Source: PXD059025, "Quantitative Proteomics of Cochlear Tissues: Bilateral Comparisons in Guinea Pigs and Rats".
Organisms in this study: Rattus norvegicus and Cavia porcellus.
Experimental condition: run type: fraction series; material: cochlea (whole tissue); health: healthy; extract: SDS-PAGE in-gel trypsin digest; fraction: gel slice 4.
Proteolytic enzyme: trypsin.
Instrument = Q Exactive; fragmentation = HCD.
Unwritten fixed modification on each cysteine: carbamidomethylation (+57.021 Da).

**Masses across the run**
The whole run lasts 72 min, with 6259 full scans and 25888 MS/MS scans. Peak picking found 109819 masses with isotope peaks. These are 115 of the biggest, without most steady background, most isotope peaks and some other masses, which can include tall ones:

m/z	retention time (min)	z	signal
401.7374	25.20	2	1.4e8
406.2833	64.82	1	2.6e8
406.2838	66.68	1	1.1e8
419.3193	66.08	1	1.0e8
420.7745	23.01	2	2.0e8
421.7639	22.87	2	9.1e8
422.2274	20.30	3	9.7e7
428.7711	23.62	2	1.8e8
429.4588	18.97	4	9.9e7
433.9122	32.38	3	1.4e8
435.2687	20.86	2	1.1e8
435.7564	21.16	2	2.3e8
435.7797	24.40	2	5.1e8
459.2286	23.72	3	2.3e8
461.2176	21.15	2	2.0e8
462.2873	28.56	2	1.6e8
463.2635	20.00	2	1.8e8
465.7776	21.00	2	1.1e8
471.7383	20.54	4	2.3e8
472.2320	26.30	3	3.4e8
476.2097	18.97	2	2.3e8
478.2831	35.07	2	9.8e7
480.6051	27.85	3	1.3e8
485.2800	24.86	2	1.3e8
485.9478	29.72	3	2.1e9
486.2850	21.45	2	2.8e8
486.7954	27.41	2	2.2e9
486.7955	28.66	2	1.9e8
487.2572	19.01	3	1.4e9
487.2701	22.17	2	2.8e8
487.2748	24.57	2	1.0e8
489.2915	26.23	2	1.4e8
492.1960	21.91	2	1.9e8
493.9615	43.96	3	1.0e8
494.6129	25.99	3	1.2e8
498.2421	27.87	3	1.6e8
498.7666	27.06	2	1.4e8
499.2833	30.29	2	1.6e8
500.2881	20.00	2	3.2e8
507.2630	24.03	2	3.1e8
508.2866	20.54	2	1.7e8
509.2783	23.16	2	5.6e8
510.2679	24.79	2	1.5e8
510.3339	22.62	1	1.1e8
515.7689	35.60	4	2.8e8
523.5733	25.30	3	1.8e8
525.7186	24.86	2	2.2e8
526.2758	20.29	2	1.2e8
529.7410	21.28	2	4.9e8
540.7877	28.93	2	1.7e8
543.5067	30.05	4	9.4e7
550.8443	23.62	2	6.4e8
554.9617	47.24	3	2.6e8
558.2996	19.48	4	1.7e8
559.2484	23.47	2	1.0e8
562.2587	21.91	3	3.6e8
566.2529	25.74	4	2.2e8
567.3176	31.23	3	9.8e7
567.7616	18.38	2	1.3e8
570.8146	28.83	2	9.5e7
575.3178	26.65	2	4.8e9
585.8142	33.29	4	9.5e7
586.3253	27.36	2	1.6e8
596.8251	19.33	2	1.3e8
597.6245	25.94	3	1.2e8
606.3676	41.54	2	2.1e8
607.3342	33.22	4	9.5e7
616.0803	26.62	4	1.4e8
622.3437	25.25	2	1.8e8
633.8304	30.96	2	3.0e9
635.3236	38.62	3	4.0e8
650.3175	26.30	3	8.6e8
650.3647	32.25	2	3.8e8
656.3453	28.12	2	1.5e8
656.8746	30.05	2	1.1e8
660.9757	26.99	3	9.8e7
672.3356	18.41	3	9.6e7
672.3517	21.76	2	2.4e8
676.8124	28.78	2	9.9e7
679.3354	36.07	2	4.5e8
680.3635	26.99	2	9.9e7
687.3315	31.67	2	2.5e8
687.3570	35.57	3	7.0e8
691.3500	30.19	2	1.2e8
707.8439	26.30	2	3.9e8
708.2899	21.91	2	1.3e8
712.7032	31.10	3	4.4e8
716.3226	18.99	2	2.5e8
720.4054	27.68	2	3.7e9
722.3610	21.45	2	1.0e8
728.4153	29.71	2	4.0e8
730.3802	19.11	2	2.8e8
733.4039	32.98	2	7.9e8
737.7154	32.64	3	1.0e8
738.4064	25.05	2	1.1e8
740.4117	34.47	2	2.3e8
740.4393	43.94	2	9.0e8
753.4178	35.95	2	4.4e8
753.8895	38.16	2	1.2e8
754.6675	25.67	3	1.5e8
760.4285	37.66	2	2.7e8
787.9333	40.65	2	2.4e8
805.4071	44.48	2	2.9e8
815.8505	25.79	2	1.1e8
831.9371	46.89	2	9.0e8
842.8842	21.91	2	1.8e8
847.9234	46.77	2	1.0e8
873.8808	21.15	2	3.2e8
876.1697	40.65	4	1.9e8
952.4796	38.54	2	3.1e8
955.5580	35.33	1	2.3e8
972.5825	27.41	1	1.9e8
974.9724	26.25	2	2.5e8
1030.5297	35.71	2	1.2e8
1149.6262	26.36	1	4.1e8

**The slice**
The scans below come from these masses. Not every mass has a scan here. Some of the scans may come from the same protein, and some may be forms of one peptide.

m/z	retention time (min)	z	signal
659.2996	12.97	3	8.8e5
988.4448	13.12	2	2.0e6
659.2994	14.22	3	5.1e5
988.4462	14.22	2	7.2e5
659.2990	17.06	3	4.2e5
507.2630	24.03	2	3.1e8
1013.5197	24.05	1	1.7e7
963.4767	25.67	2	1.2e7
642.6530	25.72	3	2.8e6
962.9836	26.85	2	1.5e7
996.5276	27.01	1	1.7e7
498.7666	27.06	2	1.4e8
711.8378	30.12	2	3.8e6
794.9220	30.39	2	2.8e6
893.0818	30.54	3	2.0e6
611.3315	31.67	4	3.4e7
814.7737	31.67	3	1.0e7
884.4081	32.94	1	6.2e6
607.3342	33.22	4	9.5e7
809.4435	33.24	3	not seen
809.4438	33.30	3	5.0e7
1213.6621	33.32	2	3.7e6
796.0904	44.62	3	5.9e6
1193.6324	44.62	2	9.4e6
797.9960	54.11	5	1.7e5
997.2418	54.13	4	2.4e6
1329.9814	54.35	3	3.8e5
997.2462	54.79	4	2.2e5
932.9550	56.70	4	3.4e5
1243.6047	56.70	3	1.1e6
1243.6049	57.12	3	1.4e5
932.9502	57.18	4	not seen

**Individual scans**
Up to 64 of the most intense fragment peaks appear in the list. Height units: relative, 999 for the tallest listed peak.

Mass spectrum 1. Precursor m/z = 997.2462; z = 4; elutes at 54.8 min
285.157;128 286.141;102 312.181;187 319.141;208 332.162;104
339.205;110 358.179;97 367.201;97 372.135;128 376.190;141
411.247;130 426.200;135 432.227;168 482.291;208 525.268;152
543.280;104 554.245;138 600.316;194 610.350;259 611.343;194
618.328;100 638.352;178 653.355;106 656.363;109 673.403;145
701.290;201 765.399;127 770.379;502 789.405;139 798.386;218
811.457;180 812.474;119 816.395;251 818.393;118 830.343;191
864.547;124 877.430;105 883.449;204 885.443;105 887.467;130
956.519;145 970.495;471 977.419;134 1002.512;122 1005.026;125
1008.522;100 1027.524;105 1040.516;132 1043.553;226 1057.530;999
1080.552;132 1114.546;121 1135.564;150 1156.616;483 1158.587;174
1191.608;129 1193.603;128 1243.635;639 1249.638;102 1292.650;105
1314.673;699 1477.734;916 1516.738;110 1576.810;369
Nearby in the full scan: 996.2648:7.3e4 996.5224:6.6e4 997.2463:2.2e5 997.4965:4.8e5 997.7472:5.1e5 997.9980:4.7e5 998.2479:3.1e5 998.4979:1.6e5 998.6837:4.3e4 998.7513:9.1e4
Fragment ions:
ion	m/z
internal GNI	285.157
internal ADV	286.141
y2	312.181
internal FGN	319.141
internal CPGG	372.135
y3	411.247
b4-H2O	426.200
internal FGNI	432.227
y4	482.291
b5-H2O	525.268
b5	543.280
y6	610.350
b6-H2O	638.352
b6	656.363
y7	770.379
b7-H2O	798.386
b7	816.395
y8	883.449
y9	970.495
y10-NH3	1040.516
y10	1057.530
y11	1156.616
y12	1243.635
y13	1314.673
y14	1477.734
y15	1576.810
Peptide candidates: {"EKADVLCPGGCSLEEFSVFGNIVYASVSSICGAAVHR": 0.90}
Protein: Cochlin (Coch, A0ABK0LJ20)

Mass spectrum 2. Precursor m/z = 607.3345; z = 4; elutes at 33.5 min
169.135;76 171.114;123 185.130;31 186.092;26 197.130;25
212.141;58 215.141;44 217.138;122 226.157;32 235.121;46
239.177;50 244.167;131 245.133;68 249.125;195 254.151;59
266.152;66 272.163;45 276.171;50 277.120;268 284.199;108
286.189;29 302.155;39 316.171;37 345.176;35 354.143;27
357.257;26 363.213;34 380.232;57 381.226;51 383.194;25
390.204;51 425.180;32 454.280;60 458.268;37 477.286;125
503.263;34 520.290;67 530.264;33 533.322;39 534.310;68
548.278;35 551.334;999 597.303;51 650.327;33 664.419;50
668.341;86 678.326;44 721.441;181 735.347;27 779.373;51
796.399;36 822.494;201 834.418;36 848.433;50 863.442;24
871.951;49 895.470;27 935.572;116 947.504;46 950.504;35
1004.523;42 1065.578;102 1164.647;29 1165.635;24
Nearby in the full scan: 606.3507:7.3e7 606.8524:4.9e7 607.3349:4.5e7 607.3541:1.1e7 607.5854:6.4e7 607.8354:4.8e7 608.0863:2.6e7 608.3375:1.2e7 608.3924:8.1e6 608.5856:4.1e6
Fragment ions:
ion	m/z
b2	171.114
y2-H2O	226.157
y2	244.167
b3	284.199
y3-H2O	363.213
y3	381.226
y5	597.303
y6-H2O	650.327
y6	668.341
y7-NH3	779.373
y7	796.399
y17-NH3 2+	863.442
y17 2+	871.951
y8	895.470
b20-NH3 2+	950.504
y10	1065.578
y11	1164.647
Peptide candidates: {"VALMLGVGTEGPHVGLVQASEHPK": 0.90}
Protein: Cochlin (Coch, A0ABK0LJ20)

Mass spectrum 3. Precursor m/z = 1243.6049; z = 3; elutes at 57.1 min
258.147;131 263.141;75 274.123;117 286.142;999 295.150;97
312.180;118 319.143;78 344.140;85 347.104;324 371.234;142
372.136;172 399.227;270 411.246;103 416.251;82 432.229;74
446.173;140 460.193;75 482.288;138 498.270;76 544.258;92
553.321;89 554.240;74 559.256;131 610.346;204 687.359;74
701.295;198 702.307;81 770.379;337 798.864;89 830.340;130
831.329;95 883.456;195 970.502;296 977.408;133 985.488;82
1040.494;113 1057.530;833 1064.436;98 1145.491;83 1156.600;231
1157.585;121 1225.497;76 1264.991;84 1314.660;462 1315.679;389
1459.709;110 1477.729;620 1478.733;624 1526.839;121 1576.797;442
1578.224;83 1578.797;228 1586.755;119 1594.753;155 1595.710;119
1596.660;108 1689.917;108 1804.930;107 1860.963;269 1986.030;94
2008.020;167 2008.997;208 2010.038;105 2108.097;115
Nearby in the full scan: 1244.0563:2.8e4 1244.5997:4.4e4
Against scan 1, this peptide measures about 257.16 Da lighter. Recurring here: scan 1's y7, y8, y9, y10, y11, y13, y14 and y15.
Fragment ions:
ion	m/z
a3	258.147
internal VY	263.141
internal LC	274.123
b3	286.142
y2-NH3	295.150
y2	312.180
internal FGN	319.143
a4	371.234
internal CPGG	372.136
b4	399.227
y3	411.246
internal FGNI	432.229
y4	482.288
y5	553.321
b5	559.256
y6	610.346
y7	770.379
y8	883.456
y9	970.502
y10-NH3	1040.494
y10	1057.530
y11	1156.600
y13	1314.660
y14-H2O	1459.709
y14	1477.729
y14 13C	1478.733
y15	1576.797
y18	1860.963
y19	2008.020
Peptide candidates: {"ADVLCPGGCSLEEFSVFGNIVYASVSSICGAAVHR": 0.99}
Protein: Cochlin (Coch, A0ABK0LJ20)

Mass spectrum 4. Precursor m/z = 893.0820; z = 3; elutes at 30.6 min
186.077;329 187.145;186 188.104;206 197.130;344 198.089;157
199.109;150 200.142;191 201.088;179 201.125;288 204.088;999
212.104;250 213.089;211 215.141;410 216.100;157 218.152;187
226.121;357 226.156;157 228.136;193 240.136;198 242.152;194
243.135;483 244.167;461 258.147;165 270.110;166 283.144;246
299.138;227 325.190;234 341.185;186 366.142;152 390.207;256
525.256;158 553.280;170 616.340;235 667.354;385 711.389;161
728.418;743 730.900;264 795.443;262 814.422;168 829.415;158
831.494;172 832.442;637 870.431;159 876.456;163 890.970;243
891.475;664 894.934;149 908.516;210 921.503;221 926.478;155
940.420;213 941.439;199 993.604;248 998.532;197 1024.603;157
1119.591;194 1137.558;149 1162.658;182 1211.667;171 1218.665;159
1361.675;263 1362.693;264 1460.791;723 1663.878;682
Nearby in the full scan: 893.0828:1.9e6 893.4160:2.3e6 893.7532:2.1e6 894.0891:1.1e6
Fragment ions:
ion	m/z
oxonium HexNAc-H2O	186.077
y2-H2O	200.142
y2-NH3	201.125
oxonium HexNAc	204.088
a2	215.141
y2	218.152
b2	243.135
oxonium HexHexNAc	366.142
b3	390.207
y6	667.354
Y0 2+	730.900
y7	795.443
Y1 2+	832.442
b7-NH3	891.475
y10	1218.665
Y0	1460.791
Y1	1663.878
Peptide candidates: {"IEFYLKNFTSAK plus an N-glycan near 1216 Da; its composition is open": 0.90}
Protein: Cochlin (Coch, A0ABK0LJ20)

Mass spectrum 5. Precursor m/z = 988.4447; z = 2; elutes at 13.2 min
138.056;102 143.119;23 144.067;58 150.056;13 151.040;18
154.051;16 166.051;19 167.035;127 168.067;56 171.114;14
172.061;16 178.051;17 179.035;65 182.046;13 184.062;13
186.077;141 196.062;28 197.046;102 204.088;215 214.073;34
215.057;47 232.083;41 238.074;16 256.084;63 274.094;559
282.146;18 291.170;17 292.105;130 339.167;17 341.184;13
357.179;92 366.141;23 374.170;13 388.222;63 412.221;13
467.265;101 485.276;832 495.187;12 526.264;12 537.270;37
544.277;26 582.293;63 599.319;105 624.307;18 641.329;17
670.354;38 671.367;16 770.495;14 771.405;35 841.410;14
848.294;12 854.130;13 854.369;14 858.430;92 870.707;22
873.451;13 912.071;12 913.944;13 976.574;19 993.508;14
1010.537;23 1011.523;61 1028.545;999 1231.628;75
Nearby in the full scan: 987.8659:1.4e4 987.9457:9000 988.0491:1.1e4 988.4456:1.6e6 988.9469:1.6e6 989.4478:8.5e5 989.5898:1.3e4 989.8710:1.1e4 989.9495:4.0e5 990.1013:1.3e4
Fragment ions:
ion	m/z
oxonium HexNAc fragment	138.056
a2	143.119
oxonium HexNAc fragment	144.067
oxonium HexNAc-2H2O	168.067
b2	171.114
oxonium HexNAc-H2O	186.077
oxonium HexNAc	204.088
oxonium NeuAc-H2O	274.094
internal PPS	282.146
y3	291.170
oxonium NeuAc	292.105
internal PPSG	339.167
b4-H2O	341.184
oxonium HexHexNAc	366.141
internal STAN	374.170
y4	388.222
b5-H2O	412.221
y5-H2O	467.265
y5	485.276
b6-H2O	526.264
b6	544.277
y6-NH3	582.293
y6	599.319
b7-NH3	624.307
b7	641.329
y7	670.354
y8	771.405
y9-NH3	841.410
y9	858.430
Y0	1028.545
Y1	1231.628
Peptide candidates: {"AVSTANPPSGK with O-linked sugar of composition HexNAc1Hex1NeuAc2 (+947.323 Da) (unlocalised)": 0.90}
Protein: Cochlin (Coch, A0ABK0LJ20)

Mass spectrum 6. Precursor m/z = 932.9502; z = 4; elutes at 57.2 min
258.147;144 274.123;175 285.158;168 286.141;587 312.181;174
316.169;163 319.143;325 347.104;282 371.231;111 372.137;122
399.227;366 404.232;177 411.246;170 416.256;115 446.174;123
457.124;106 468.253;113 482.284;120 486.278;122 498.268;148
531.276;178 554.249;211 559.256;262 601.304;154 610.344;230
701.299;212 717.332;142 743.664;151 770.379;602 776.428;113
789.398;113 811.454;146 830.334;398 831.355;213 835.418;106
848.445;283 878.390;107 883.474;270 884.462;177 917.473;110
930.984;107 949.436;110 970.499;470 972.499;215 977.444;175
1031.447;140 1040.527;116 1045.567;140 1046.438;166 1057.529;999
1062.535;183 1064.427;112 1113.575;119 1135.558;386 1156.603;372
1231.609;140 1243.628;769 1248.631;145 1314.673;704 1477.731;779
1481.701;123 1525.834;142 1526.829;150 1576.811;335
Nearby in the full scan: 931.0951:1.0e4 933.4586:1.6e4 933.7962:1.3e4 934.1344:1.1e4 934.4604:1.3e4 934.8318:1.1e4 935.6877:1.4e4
The same neutral mass as scan 3, in a different charge state and at about the same time. Shared peaks include that scan's y7, y8, y9, y10, y11, y13, y14 and y15.
Fragment ions:
ion	m/z
a3	258.147
internal LC	274.123
internal GNI	285.158
b3	286.141
y2	312.181
internal FGN	319.143
a4	371.231
internal CPGG	372.137
b4	399.227
y3	411.246
y4	482.284
b5	559.256
y6	610.344
y7	770.379
y8	883.474
y18 2+	930.984
y9	970.499
y10	1057.529
y11	1156.603
y12	1243.628
y13	1314.673
y14	1477.731
y15	1576.811
Peptide candidates: {"ADVLCPGGCSLEEFSVFGNIVYASVSSICGAAVHR": 0.90}
Protein: Cochlin (Coch, A0ABK0LJ20)

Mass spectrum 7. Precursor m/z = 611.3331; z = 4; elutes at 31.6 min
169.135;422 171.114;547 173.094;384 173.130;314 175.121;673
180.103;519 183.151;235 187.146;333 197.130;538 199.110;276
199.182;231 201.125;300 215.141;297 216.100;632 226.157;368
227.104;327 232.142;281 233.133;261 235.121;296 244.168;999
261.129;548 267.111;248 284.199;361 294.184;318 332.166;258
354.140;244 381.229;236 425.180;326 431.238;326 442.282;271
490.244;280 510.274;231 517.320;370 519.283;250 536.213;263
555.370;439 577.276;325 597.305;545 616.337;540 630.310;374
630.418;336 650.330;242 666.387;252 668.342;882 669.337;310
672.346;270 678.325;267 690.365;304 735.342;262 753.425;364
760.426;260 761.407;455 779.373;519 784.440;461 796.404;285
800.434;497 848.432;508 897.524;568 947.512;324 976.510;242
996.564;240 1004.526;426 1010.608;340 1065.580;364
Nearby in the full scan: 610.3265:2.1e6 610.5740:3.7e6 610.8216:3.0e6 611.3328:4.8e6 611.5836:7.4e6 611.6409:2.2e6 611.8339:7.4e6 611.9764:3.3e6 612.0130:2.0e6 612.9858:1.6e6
Relative to scan 2, the neutral mass is about 15.99 Da heavier. Shared peaks include scan 2's b2, b3, y2, y3, y5, y6, y7 and y10.
Fragment ions:
ion	m/z
b2	171.114
y2-H2O	226.157
y2	244.168
b3	284.199
internal ALM[Oxidation]	332.166
y3	381.229
internal ASEH	425.180
b4	431.238
y4	510.274
y5	597.305
y6-H2O	650.330
y6	668.342
y7-NH3	779.373
y7	796.404
y10	1065.580
Peptide candidates: {"VALM[Oxidation]LGVGTEGPHVGLVQASEHPK": 0.90}
Protein: Cochlin (Coch, A0ABK0LJ20)

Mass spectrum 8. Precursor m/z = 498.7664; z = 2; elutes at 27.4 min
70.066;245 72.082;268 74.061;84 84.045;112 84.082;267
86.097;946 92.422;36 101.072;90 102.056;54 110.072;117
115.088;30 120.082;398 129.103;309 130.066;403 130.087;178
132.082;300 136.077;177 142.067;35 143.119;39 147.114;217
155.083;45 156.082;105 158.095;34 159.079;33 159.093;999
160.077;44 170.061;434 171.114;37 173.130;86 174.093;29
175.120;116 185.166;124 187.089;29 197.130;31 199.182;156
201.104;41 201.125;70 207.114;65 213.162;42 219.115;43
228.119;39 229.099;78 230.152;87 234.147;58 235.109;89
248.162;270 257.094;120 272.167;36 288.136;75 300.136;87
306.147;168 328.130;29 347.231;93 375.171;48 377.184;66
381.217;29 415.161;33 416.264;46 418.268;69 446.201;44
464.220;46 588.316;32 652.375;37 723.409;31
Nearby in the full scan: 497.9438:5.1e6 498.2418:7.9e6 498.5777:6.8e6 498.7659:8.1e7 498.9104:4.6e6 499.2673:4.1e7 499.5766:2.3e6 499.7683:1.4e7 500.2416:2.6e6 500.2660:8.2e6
Fragment ions:
ion	m/z
immonium V	72.082
immonium T	74.061
immonium K-NH3	84.082
immonium F	120.082
y1-H2O	129.103
y1-NH3	130.087
y1	147.114
immonium W	159.093
y4-NH3 2+	201.125
y2-H2O	230.152
y2	248.162
internal ASF-H2O	288.136
internal ASF	306.147
y3	347.231
internal ASFA	377.184
y4	418.268
y6	652.375
y7	723.409
Peptide candidates: {"WSASFAVTK": 0.99}
Protein: Cochlin (Coch, A0ABK0LJ20)

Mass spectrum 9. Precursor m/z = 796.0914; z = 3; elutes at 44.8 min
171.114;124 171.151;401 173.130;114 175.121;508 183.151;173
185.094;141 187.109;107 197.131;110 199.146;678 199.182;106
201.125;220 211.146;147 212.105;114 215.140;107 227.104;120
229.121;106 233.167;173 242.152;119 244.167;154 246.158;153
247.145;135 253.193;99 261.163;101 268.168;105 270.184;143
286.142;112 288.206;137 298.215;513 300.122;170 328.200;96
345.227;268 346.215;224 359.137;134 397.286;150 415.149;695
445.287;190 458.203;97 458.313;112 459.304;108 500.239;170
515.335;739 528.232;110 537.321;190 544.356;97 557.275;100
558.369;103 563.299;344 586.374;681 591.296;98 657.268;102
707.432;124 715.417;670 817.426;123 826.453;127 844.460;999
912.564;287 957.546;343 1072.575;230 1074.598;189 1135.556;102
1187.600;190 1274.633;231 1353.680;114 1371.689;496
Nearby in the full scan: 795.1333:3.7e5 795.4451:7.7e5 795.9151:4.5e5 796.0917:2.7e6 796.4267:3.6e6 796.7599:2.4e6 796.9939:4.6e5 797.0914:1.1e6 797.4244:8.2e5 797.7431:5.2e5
Fragment ions:
ion	m/z
internal GI	171.114
a2	171.151
y1	175.121
internal PS	185.094
b2	199.146
internal ID-CO	201.125
internal ID	229.121
internal FI-CO	233.167
internal AGI	242.152
y2	246.158
internal VF	247.145
internal FI	261.163
internal GIV	270.184
internal IDG	286.142
b3	298.215
internal PSD	300.122
y3-NH3	328.200
y3	345.227
internal VVF	346.215
internal DGW	359.137
b4	397.286
internal PSDD	415.149
internal VVVF	445.287
y4	458.313
internal VVFI	459.304
y5	515.335
internal PSDDI	528.232
b5	544.356
y6	586.374
y7	715.417
y8-H2O	826.453
y8	844.460
y9	957.546
y10	1072.575
y11	1187.600
y12	1274.633
y13-H2O	1353.680
y13	1371.689
Peptide candidates: {"VVVVFIDGWPSDDIEEAGIVAR": 0.99}
Protein: Cochlin (Coch, A0ABK0LJ20)

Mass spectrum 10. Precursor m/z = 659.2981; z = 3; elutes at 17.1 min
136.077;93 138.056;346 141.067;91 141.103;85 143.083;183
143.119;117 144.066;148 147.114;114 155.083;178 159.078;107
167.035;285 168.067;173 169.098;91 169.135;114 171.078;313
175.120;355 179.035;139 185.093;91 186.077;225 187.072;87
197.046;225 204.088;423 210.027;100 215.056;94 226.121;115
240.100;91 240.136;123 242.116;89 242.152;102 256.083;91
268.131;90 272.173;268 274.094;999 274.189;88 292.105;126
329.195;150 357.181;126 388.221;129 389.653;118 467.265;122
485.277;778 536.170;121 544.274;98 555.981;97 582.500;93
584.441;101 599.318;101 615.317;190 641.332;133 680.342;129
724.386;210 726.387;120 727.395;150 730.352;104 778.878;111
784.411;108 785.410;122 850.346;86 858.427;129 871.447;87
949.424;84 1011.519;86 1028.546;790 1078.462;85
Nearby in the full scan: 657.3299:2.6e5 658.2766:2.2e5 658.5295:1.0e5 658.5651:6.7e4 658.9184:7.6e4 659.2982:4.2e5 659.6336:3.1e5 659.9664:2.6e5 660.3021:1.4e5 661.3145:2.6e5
Fragment ions:
ion	m/z
oxonium HexNAc fragment	138.056
a2	143.119
oxonium HexNAc fragment	144.066
y1	147.114
oxonium HexNAc-2H2O	168.067
internal PS	185.093
oxonium HexNAc-H2O	186.077
oxonium HexNAc	204.088
b3-H2O	240.136
internal PSG	242.116
oxonium NeuAc-H2O	274.094
oxonium NeuAc	292.105
y4	388.221
y5-H2O	467.265
y5	485.277
b6	544.274
y6	599.318
b7	641.332
y9	858.427
Y0	1028.546
Peptide candidates: {"AVSTANPPSGK with O-linked sugar of composition HexNAc1Hex1NeuAc2 (+947.323 Da); the site is not settled": 0.90}
Protein: Cochlin (Coch, A0ABK0LJ20)

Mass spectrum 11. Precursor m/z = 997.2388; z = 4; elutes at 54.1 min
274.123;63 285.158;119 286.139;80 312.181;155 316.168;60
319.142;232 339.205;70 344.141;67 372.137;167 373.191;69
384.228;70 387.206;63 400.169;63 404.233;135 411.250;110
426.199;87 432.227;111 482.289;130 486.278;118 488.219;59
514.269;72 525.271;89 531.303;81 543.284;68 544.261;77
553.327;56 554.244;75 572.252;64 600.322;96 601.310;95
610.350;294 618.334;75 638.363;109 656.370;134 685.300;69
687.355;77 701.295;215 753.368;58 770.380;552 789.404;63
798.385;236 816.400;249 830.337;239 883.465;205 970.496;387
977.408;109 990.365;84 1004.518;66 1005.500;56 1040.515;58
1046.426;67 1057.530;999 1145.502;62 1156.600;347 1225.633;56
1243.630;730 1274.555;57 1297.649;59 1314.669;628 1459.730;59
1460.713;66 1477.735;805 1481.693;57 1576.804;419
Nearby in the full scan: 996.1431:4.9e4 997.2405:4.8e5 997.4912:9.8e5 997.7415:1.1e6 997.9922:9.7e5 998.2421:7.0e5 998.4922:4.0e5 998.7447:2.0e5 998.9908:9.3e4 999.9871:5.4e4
The same precursor as scan 1. Shared peaks include scan 1's y8, y9, y10, y11, y12, y13, y14 and y15.
Fragment ions:
ion	m/z
internal LC	274.123
internal GNI	285.158
y2	312.181
internal FGN	319.142
internal CPGG	372.137
internal VLC	373.191
internal GNIV	384.228
y3	411.250
b4-H2O	426.199
internal FGNI	432.227
y4	482.289
internal DVLC	488.219
b5-H2O	525.271
b5	543.284
y5	553.327
internal PGGCSL	572.252
y6	610.350
b6-H2O	638.363
b6	656.370
y7	770.380
b7-H2O	798.385
b7	816.400
y8	883.465
y9	970.496
y19 2+	1004.518
y10	1057.530
y11	1156.600
y12-H2O	1225.633
y12	1243.630
b12	1274.555
y13-NH3	1297.649
y13	1314.669
y14-H2O	1459.730
y14-NH3	1460.713
y14	1477.735
y15	1576.804
Peptide candidates: {"EKADVLCPGGCSLEEFSVFGNIVYASVSSICGAAVHR": 0.99}
Protein: Cochlin (Coch, A0ABK0LJ20)

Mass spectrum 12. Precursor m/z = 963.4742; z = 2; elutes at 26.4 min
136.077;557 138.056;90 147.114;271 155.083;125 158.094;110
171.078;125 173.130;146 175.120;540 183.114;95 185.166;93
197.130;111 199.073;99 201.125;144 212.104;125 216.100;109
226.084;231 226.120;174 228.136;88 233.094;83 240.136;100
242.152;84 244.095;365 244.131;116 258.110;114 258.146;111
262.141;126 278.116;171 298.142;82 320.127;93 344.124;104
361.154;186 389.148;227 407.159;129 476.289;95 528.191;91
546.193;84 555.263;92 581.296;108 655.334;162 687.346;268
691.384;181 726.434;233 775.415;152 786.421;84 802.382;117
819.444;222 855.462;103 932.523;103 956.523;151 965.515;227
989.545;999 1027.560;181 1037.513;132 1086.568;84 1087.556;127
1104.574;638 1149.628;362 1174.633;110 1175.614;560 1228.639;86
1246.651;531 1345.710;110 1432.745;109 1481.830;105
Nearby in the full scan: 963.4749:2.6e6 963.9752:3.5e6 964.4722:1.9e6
Fragment ions:
ion	m/z
immonium Y	136.077
y1-NH3	158.094
internal LS-CO	173.130
y1	175.120
internal LS-H2O	183.114
internal LS	201.125
a2	216.100
b2-H2O	226.084
internal SVA-H2O	240.136
internal IQ	242.152
b2	244.095
internal AAN[Deamidated]	258.110
internal SVA	258.146
internal NY	278.116
b3-H2O	389.148
b3	407.159
y4	476.289
y6	691.384
y7	819.444
y8	932.523
y9	989.545
y10-H2O	1086.568
y10-NH3	1087.556
y10	1104.574
y11	1175.614
y12-H2O	1228.639
y12	1246.651
y13	1345.710
y14	1432.745
Peptide candidates: {"ENYSSVAAN[Deamidated]GIQSQTLSR": 0.99}
Protein: Cochlin (Coch, A0ABK0LJ20)

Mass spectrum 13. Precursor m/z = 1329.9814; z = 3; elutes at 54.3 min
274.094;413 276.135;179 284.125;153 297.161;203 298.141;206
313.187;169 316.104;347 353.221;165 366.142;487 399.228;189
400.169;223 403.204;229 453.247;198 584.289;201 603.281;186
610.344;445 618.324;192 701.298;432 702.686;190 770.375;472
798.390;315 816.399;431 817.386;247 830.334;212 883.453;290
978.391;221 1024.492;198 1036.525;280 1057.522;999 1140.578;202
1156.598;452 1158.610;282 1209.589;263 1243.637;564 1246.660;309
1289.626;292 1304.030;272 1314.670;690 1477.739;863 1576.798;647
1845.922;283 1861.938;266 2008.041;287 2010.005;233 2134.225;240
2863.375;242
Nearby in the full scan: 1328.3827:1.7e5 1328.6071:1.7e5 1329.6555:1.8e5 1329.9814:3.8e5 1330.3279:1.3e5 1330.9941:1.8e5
Fragment ions:
ion	m/z
y6-NH3 2+	297.161
internal ADVL	399.228
y6	610.344
y7	770.375
b7-H2O	798.390
b7	816.399
y8	883.453
y10	1057.522
y11	1156.598
y12	1243.637
y13	1314.670
y14	1477.739
y15	1576.798
y18	1861.938
Peptide candidates: {"EKADVLCPGGCSLEEFSVFGN[Deamidated]IVYASVSSICGAAVHR at M+1": 0.55, "EKADVLCPGGCSLEEFSVFGNIVYASVSSICGAAVHR at M+2": 0.35}
The 1 Da shift has two readings: isotope or deamidation.
Protein: Cochlin (Coch, A0ABK0LJ20)

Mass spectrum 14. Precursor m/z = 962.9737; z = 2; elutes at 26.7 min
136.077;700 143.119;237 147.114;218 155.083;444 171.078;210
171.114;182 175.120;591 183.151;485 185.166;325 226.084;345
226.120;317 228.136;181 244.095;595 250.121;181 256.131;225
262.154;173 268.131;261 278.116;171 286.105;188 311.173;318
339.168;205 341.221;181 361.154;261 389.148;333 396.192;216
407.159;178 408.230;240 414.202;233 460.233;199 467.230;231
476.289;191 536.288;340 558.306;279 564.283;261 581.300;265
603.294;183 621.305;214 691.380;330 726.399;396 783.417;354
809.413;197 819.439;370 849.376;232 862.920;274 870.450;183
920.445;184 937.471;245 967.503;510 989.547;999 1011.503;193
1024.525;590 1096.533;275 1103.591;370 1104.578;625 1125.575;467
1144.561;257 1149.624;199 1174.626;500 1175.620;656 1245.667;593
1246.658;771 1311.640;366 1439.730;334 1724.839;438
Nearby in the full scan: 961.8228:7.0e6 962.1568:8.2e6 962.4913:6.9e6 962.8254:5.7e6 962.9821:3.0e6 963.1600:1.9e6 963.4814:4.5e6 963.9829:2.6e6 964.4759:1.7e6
Compared with scan 12, the neutral mass is about 1.00 Da lighter. Recurring here: scan 12's b2, b3, y1, y4, y6, y7 and y9. Moved by the same mass: that scan's y10 to 1103.591, y11 to 1174.626, y12 to 1245.667.
Fragment ions:
ion	m/z
immonium Y	136.077
y1	175.120
b2-H2O	226.084
b2	244.095
y2	262.154
b3-H2O	389.148
b3	407.159
y4	476.289
y6	691.380
y7	819.439
y9	989.547
y10	1103.591
y11	1174.626
y11 13C	1175.620
y12	1245.667
Peptide candidates: {"ENYSSVAANGIQSQTLSR": 0.90}
Protein: Cochlin (Coch, A0ABK0LJ20)

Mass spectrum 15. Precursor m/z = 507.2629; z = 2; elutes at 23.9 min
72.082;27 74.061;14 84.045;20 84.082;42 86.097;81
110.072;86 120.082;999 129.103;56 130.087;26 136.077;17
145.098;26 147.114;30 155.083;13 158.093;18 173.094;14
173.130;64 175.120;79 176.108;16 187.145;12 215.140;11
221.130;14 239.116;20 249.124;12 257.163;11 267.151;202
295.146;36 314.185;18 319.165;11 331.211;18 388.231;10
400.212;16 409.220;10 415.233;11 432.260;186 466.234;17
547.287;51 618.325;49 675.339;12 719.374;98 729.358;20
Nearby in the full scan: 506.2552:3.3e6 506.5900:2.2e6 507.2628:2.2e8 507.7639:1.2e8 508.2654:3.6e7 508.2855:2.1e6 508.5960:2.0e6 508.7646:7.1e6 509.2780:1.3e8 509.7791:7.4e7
Fragment ions:
ion	m/z
immonium V	72.082
immonium T	74.061
immonium F	120.082
internal TA-CO	145.098
internal TA-H2O	155.083
y1-NH3	158.093
internal TA	173.094
y1	175.120
internal FT-CO	221.130
internal FT	249.124
y2-NH3	257.163
a2	267.151
b2	295.146
y3-NH3	314.185
y3	331.211
y4-NH3	415.233
y4	432.260
y5	547.287
y6	618.325
y7	719.374
Peptide candidates: {"FFTADTGVR": 0.99}
Protein: Cochlin (Coch, A0ABK0LJ20)

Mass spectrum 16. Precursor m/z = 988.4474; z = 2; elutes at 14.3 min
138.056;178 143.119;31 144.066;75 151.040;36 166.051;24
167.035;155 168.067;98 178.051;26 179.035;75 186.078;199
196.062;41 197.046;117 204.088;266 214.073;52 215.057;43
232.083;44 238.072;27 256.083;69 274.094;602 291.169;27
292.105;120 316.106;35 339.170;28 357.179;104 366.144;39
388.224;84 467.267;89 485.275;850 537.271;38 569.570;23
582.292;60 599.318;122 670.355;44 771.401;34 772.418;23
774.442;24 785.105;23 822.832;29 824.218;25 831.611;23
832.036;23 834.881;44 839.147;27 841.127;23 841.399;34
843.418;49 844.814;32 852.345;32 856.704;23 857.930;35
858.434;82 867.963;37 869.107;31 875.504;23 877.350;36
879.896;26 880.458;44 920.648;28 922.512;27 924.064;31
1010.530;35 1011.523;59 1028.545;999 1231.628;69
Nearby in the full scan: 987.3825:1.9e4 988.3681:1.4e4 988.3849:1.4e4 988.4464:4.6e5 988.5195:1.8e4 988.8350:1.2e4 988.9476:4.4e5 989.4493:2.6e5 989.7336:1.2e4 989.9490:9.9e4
Fragment ions:
ion	m/z
oxonium HexNAc fragment	138.056
a2	143.119
oxonium HexNAc fragment	144.066
oxonium HexNAc-2H2O	168.067
oxonium HexNAc-H2O	186.078
oxonium HexNAc	204.088
oxonium NeuAc-H2O	274.094
y3	291.169
oxonium NeuAc	292.105
internal PPSG	339.170
oxonium HexHexNAc	366.144
y4	388.224
y5-H2O	467.267
y5	485.275
y6-NH3	582.292
y6	599.318
y7	670.355
y8	771.401
y9-NH3	841.399
y9	858.434
Y0	1028.545
Y1	1231.628
Peptide candidates: {"AVSTANPPSGK with O-linked sugar of composition HexNAc1Hex1NeuAc2 (+947.323 Da); the site is not settled": 0.90}
Protein: Cochlin (Coch, A0ABK0LJ20)

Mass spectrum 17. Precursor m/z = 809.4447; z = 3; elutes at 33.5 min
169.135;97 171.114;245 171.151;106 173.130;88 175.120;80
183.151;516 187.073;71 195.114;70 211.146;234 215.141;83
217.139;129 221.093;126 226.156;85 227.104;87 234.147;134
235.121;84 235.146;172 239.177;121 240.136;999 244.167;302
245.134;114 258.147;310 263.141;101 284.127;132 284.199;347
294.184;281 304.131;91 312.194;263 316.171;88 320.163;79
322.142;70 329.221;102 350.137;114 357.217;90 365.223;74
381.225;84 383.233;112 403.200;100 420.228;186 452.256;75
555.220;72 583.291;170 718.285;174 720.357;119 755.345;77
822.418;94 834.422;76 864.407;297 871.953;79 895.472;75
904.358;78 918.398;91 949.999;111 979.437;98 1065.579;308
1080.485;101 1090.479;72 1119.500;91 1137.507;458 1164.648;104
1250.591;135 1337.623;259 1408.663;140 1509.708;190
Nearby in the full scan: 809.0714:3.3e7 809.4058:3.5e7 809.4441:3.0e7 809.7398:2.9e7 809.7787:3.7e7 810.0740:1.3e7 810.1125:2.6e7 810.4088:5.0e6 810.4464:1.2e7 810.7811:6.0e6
The same neutral mass as scan 2, in a different charge state and at about the same time. Shared peaks include scan 2's b2, b3, y2, y3, y8, y10, y11 and y17 2+.
Fragment ions:
ion	m/z
b2	171.114
y2-H2O	226.156
y2	244.167
b3	284.199
y3	381.225
y17 2+	871.953
y8	895.472
y19 2+	949.999
y10	1065.579
y11	1164.648
Peptide candidates: {"VALMLGVGTEGPHVGLVQASEHPK": 0.90}
Protein: Cochlin (Coch, A0ABK0LJ20)

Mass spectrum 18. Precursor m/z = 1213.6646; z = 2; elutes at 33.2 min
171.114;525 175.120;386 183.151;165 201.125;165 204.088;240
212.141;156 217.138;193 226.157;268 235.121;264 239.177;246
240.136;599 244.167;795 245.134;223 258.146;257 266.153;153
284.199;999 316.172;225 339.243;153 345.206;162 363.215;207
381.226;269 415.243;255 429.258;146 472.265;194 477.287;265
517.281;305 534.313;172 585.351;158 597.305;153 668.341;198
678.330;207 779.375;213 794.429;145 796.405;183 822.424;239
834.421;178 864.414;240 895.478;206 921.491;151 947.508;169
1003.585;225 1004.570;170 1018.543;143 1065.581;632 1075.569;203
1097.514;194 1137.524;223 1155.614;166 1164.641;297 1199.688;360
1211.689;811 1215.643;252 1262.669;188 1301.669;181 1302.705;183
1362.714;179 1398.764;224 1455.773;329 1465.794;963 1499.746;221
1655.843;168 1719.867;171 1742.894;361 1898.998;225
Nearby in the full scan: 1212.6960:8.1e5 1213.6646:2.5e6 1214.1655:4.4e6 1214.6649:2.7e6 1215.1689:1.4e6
Same neutral mass as scan 17, at another charge and at about the same time. The peaks in common include that scan's b2, b3, y2, y3, y8, y10 and y11.
Fragment ions:
ion	m/z
b2	171.114
y2-H2O	226.157
internal VGT-H2O	240.136
y2	244.167
internal VGT	258.146
b3	284.199
internal ALM	316.172
y3-H2O	363.215
y3	381.226
b4	415.243
internal ALML	429.258
b6	585.351
y5	597.305
y6	668.341
y7-NH3	779.375
y7	796.405
y8	895.478
y18 2+	921.491
y10	1065.581
y23-NH3 2+	1155.614
y11	1164.641
b13	1262.669
y13	1398.764
y14	1455.773
y17	1742.894
y19	1898.998
Peptide candidates: {"VALMLGVGTEGPHVGLVQASEHPK": 0.99}
Protein: Cochlin (Coch, A0ABK0LJ20)

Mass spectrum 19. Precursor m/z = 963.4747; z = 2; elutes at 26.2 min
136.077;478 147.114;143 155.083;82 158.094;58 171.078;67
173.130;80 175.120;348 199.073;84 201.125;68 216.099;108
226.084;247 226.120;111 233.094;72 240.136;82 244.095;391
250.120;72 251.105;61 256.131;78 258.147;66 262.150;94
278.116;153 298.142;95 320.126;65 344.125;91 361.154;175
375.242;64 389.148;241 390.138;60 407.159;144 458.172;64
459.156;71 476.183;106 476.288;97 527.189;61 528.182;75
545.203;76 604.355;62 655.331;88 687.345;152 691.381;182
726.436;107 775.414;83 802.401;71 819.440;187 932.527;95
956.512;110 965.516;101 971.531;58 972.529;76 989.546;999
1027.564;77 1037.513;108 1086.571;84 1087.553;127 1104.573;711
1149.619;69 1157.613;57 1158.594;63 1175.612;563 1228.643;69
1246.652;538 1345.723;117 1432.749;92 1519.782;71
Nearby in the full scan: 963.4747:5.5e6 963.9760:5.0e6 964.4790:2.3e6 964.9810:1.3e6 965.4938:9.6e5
The same precursor as scan 12 and at about the same time. Recurring here: that scan's y7, y8, y9, y10, y11, y12, y13 and y14.
Fragment ions:
ion	m/z
immonium Y	136.077
y1-NH3	158.094
internal LS-CO	173.130
y1	175.120
internal LS	201.125
a2	216.099
b2-H2O	226.084
internal YS-H2O	233.094
internal SVA-H2O	240.136
b2	244.095
internal NY-CO	250.120
internal YS	251.105
internal SVA	258.147
internal NY	278.116
y3	375.242
b3-H2O	389.148
b3-NH3	390.138
b3	407.159
b4-H2O	476.183
y4	476.288
y6	691.381
y7	819.440
y8	932.527
y9-H2O	971.531
y9	989.546
y10-H2O	1086.571
y10-NH3	1087.553
y10	1104.573
y11-NH3	1158.594
y11	1175.612
y12-H2O	1228.643
y12	1246.652
y13	1345.723
y14	1432.749
y15	1519.782
Peptide candidates: {"ENYSSVAAN[Deamidated]GIQSQTLSR": 0.99}
Protein: Cochlin (Coch, A0ABK0LJ20)

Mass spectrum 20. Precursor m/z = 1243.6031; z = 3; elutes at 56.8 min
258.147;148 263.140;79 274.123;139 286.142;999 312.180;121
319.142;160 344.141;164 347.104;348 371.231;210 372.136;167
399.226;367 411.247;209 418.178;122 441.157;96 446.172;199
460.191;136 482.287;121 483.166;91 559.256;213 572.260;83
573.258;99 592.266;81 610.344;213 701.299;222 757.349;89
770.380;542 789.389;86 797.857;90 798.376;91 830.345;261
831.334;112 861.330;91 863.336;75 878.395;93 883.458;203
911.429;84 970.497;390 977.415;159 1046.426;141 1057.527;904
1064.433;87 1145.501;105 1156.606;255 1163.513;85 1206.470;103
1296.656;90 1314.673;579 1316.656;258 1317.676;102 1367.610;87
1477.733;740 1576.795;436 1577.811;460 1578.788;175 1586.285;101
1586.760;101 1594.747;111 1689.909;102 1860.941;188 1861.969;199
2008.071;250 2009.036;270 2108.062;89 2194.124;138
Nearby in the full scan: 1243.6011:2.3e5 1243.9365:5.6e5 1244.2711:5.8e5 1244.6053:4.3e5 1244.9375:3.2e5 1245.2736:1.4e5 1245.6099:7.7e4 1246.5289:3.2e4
Same precursor as scan 3 and at about the same time. The peaks in common include that scan's y8, y9, y10, y11, y13, y14, y15 and y18.
Fragment ions:
ion	m/z
a3	258.147
internal VY	263.140
internal LC	274.123
b3	286.142
y2	312.180
internal FGN	319.142
a4	371.231
internal CPGG	372.136
b4	399.226
y3	411.247
internal GCSL	418.178
y4	482.287
b5	559.256
y6	610.344
y7	770.380
y8	883.458
y9	970.497
y10	1057.527
y11	1156.606
y13-H2O	1296.656
y13	1314.673
y14	1477.733
y15	1576.795
y15 13C	1577.811
y16	1689.909
y18	1860.941
y21	2194.124
Peptide candidates: {"ADVLCPGGCSLEEFSVFGNIVYASVSSICGAAVHR": 0.99}
Protein: Cochlin (Coch, A0ABK0LJ20)

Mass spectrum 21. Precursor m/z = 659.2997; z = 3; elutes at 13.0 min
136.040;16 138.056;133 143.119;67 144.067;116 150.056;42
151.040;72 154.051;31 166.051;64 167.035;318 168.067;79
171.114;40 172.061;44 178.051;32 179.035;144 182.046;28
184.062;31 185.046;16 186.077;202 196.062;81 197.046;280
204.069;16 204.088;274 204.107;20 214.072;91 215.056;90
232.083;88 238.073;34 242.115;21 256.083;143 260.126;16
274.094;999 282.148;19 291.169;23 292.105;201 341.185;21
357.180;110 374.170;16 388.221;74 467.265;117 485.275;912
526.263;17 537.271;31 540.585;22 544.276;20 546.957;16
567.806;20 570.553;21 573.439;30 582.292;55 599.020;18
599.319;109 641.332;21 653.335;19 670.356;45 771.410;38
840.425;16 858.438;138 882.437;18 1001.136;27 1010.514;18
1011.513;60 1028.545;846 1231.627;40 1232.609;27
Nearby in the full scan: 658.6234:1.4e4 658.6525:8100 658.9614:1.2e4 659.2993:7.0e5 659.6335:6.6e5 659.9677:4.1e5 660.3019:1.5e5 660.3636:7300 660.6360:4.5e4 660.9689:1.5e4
Fragment ions:
ion	m/z
oxonium HexNAc fragment	138.056
a2	143.119
oxonium HexNAc fragment	144.067
oxonium HexNAc-2H2O	168.067
b2	171.114
oxonium HexNAc-H2O	186.077
oxonium HexNAc	204.088
internal PSG	242.115
internal STA	260.126
oxonium NeuAc-H2O	274.094
internal PPS	282.148
y3	291.169
oxonium NeuAc	292.105
b4-H2O	341.185
internal STAN	374.170
y4	388.221
y5-H2O	467.265
y5	485.275
b6-H2O	526.263
b6	544.276
y6-NH3	582.292
y6	599.319
b7	641.332
y7-NH3	653.335
y7	670.356
y8	771.410
y9-H2O	840.425
y9	858.438
b10	882.437
Y0	1028.545
Y1	1231.627
Peptide candidates: {"AVSTANPPSGK + O-linked sugar of composition HexNAc1Hex1NeuAc2 (+947.323 Da) (site open)": 0.90}
Protein: Cochlin (Coch, A0ABK0LJ20)

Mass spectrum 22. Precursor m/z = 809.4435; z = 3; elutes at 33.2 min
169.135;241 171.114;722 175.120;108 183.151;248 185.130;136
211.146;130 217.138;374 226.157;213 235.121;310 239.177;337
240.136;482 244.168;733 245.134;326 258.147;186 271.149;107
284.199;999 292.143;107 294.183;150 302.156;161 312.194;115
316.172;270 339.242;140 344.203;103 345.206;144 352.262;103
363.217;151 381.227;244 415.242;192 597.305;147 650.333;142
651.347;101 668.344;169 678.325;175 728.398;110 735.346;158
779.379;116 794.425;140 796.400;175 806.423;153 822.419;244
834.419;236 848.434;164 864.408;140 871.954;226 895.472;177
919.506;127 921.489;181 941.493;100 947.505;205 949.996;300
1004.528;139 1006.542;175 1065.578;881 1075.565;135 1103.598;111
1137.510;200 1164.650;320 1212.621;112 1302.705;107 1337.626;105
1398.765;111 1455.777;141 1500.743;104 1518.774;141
Same neutral mass as scan 2, at another charge and at about the same time. Shared peaks include scan 2's y3, y5, y6, y7, y8, y10, y11 and y17 2+.
Fragment ions:
ion	m/z
b2	171.114
internal AL	185.130
internal LM-CO	217.138
y2-H2O	226.157
internal PH	235.121
internal VGT-H2O	240.136
y2	244.168
internal LM	245.134
internal VGT	258.147
b3	284.199
internal GPH	292.143
internal MLG	302.156
internal ALM	316.172
y3-H2O	363.217
y3	381.227
b4	415.242
y5	597.305
y6-H2O	650.333
y6	668.344
y14 2+	728.398
y7-NH3	779.379
y7	796.400
y17 2+	871.954
y8	895.472
y18 2+	921.489
y19-NH3 2+	941.493
y19 2+	949.996
y20 2+	1006.542
y10	1065.578
y11	1164.650
y13	1398.765
y14	1455.777
Peptide candidates: {"VALMLGVGTEGPHVGLVQASEHPK": 0.99}
Protein: Cochlin (Coch, A0ABK0LJ20)

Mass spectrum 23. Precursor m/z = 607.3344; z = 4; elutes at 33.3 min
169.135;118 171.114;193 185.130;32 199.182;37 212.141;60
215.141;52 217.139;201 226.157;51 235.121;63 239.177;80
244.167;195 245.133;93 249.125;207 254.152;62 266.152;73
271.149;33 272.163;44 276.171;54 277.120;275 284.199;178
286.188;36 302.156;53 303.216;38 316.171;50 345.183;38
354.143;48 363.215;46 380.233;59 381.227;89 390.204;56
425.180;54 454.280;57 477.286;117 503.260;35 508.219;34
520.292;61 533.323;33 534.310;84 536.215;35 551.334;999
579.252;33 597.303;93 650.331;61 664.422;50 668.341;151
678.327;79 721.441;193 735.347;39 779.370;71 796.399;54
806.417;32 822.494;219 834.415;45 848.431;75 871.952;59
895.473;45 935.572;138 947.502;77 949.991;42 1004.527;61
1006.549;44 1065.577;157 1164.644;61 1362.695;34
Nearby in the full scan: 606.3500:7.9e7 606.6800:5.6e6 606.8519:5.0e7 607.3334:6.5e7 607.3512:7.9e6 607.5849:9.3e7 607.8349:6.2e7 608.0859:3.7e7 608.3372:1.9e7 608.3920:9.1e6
Same neutral mass as scan 22, at another charge and at about the same time. The peaks in common include that scan's y5, y6, y7, y8, y10, y11, y17 2+ and y19 2+.
Fragment ions:
ion	m/z
b2	171.114
y2-H2O	226.157
y2	244.167
b3	284.199
internal MLG	302.156
internal ALM	316.171
internal SEH	354.143
y3-H2O	363.215
y3	381.227
internal ASEH	425.180
y5	597.303
y6-H2O	650.331
y6	668.341
y7-NH3	779.370
y7	796.399
y17 2+	871.952
y8	895.473
y19 2+	949.991
y10	1065.577
y11	1164.644
Peptide candidates: {"VALMLGVGTEGPHVGLVQASEHPK": 0.99}
Protein: Cochlin (Coch, A0ABK0LJ20)

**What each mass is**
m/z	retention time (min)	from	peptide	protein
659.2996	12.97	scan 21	AVSTANPPSGK and O-linked sugar of composition HexNAc1Hex1NeuAc2 (+947.323 Da), position not fixed by the fragments	Coch
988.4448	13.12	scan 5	AVSTANPPSGK, carrying O-linked sugar of composition HexNAc1Hex1NeuAc2 (+947.323 Da) at an undetermined site	Coch
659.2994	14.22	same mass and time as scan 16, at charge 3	AVSTANPPSGK with O-linked sugar of composition HexNAc1Hex1NeuAc2 (+947.323 Da) (unlocalised)	Coch
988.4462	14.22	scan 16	AVSTANPPSGK with O-linked sugar of composition HexNAc1Hex1NeuAc2 (+947.323 Da) (unlocalised)	Coch
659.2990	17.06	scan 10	AVSTANPPSGK plus O-linked sugar of composition HexNAc1Hex1NeuAc2 (+947.323 Da), site not determined	Coch
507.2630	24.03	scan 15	FFTADTGVR	Coch
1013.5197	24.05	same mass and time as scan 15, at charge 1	FFTADTGVR	Coch
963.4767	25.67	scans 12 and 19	ENYSSVAAN[Deamidated]GIQSQTLSR	Coch
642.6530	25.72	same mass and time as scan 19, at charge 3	ENYSSVAAN[Deamidated]GIQSQTLSR	Coch
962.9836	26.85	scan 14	ENYSSVAANGIQSQTLSR	Coch
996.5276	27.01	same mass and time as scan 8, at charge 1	WSASFAVTK	Coch
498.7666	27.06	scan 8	WSASFAVTK	Coch
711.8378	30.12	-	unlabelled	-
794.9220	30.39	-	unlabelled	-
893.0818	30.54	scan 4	IEFYLKNFTSAK, glycosylated (about 1216 Da of glycan, composition uncertain)	Coch
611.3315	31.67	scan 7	VALM[Oxidation]LGVGTEGPHVGLVQASEHPK	Coch
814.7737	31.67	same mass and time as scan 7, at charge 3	VALM[Oxidation]LGVGTEGPHVGLVQASEHPK	Coch
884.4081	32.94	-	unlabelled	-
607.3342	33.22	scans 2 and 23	VALMLGVGTEGPHVGLVQASEHPK	Coch
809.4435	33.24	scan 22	VALMLGVGTEGPHVGLVQASEHPK	Coch
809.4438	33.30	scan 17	VALMLGVGTEGPHVGLVQASEHPK	Coch
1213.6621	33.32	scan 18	VALMLGVGTEGPHVGLVQASEHPK	Coch
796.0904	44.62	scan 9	VVVVFIDGWPSDDIEEAGIVAR	Coch
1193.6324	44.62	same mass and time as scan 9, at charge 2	VVVVFIDGWPSDDIEEAGIVAR	Coch
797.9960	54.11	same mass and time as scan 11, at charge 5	EKADVLCPGGCSLEEFSVFGNIVYASVSSICGAAVHR	Coch
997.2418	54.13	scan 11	EKADVLCPGGCSLEEFSVFGNIVYASVSSICGAAVHR	Coch
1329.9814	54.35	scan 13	EKADVLCPGGCSLEEFSVFGN[Deamidated]IVYASVSSICGAAVHR at M+1 (uncertain)	Coch
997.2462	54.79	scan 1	EKADVLCPGGCSLEEFSVFGNIVYASVSSICGAAVHR	Coch
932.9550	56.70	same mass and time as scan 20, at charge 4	ADVLCPGGCSLEEFSVFGNIVYASVSSICGAAVHR	Coch
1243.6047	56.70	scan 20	ADVLCPGGCSLEEFSVFGNIVYASVSSICGAAVHR	Coch
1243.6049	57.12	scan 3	ADVLCPGGCSLEEFSVFGNIVYASVSSICGAAVHR	Coch
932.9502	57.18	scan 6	ADVLCPGGCSLEEFSVFGNIVYASVSSICGAAVHR	Coch

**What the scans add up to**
- Scans 1, 2, 3, 4, 5, 6, 7, 8, 9, 10, 11, 12, 13, 14, 15, 16, 17, 18, 19, 20, 21, 22 and 23: 9 peptides of Cochlin (Coch, A0ABK0LJ20). These scans cover residues 69-105, 124-150, 162-172, 216-251, 280-288 and 294-315 of its 575 residues.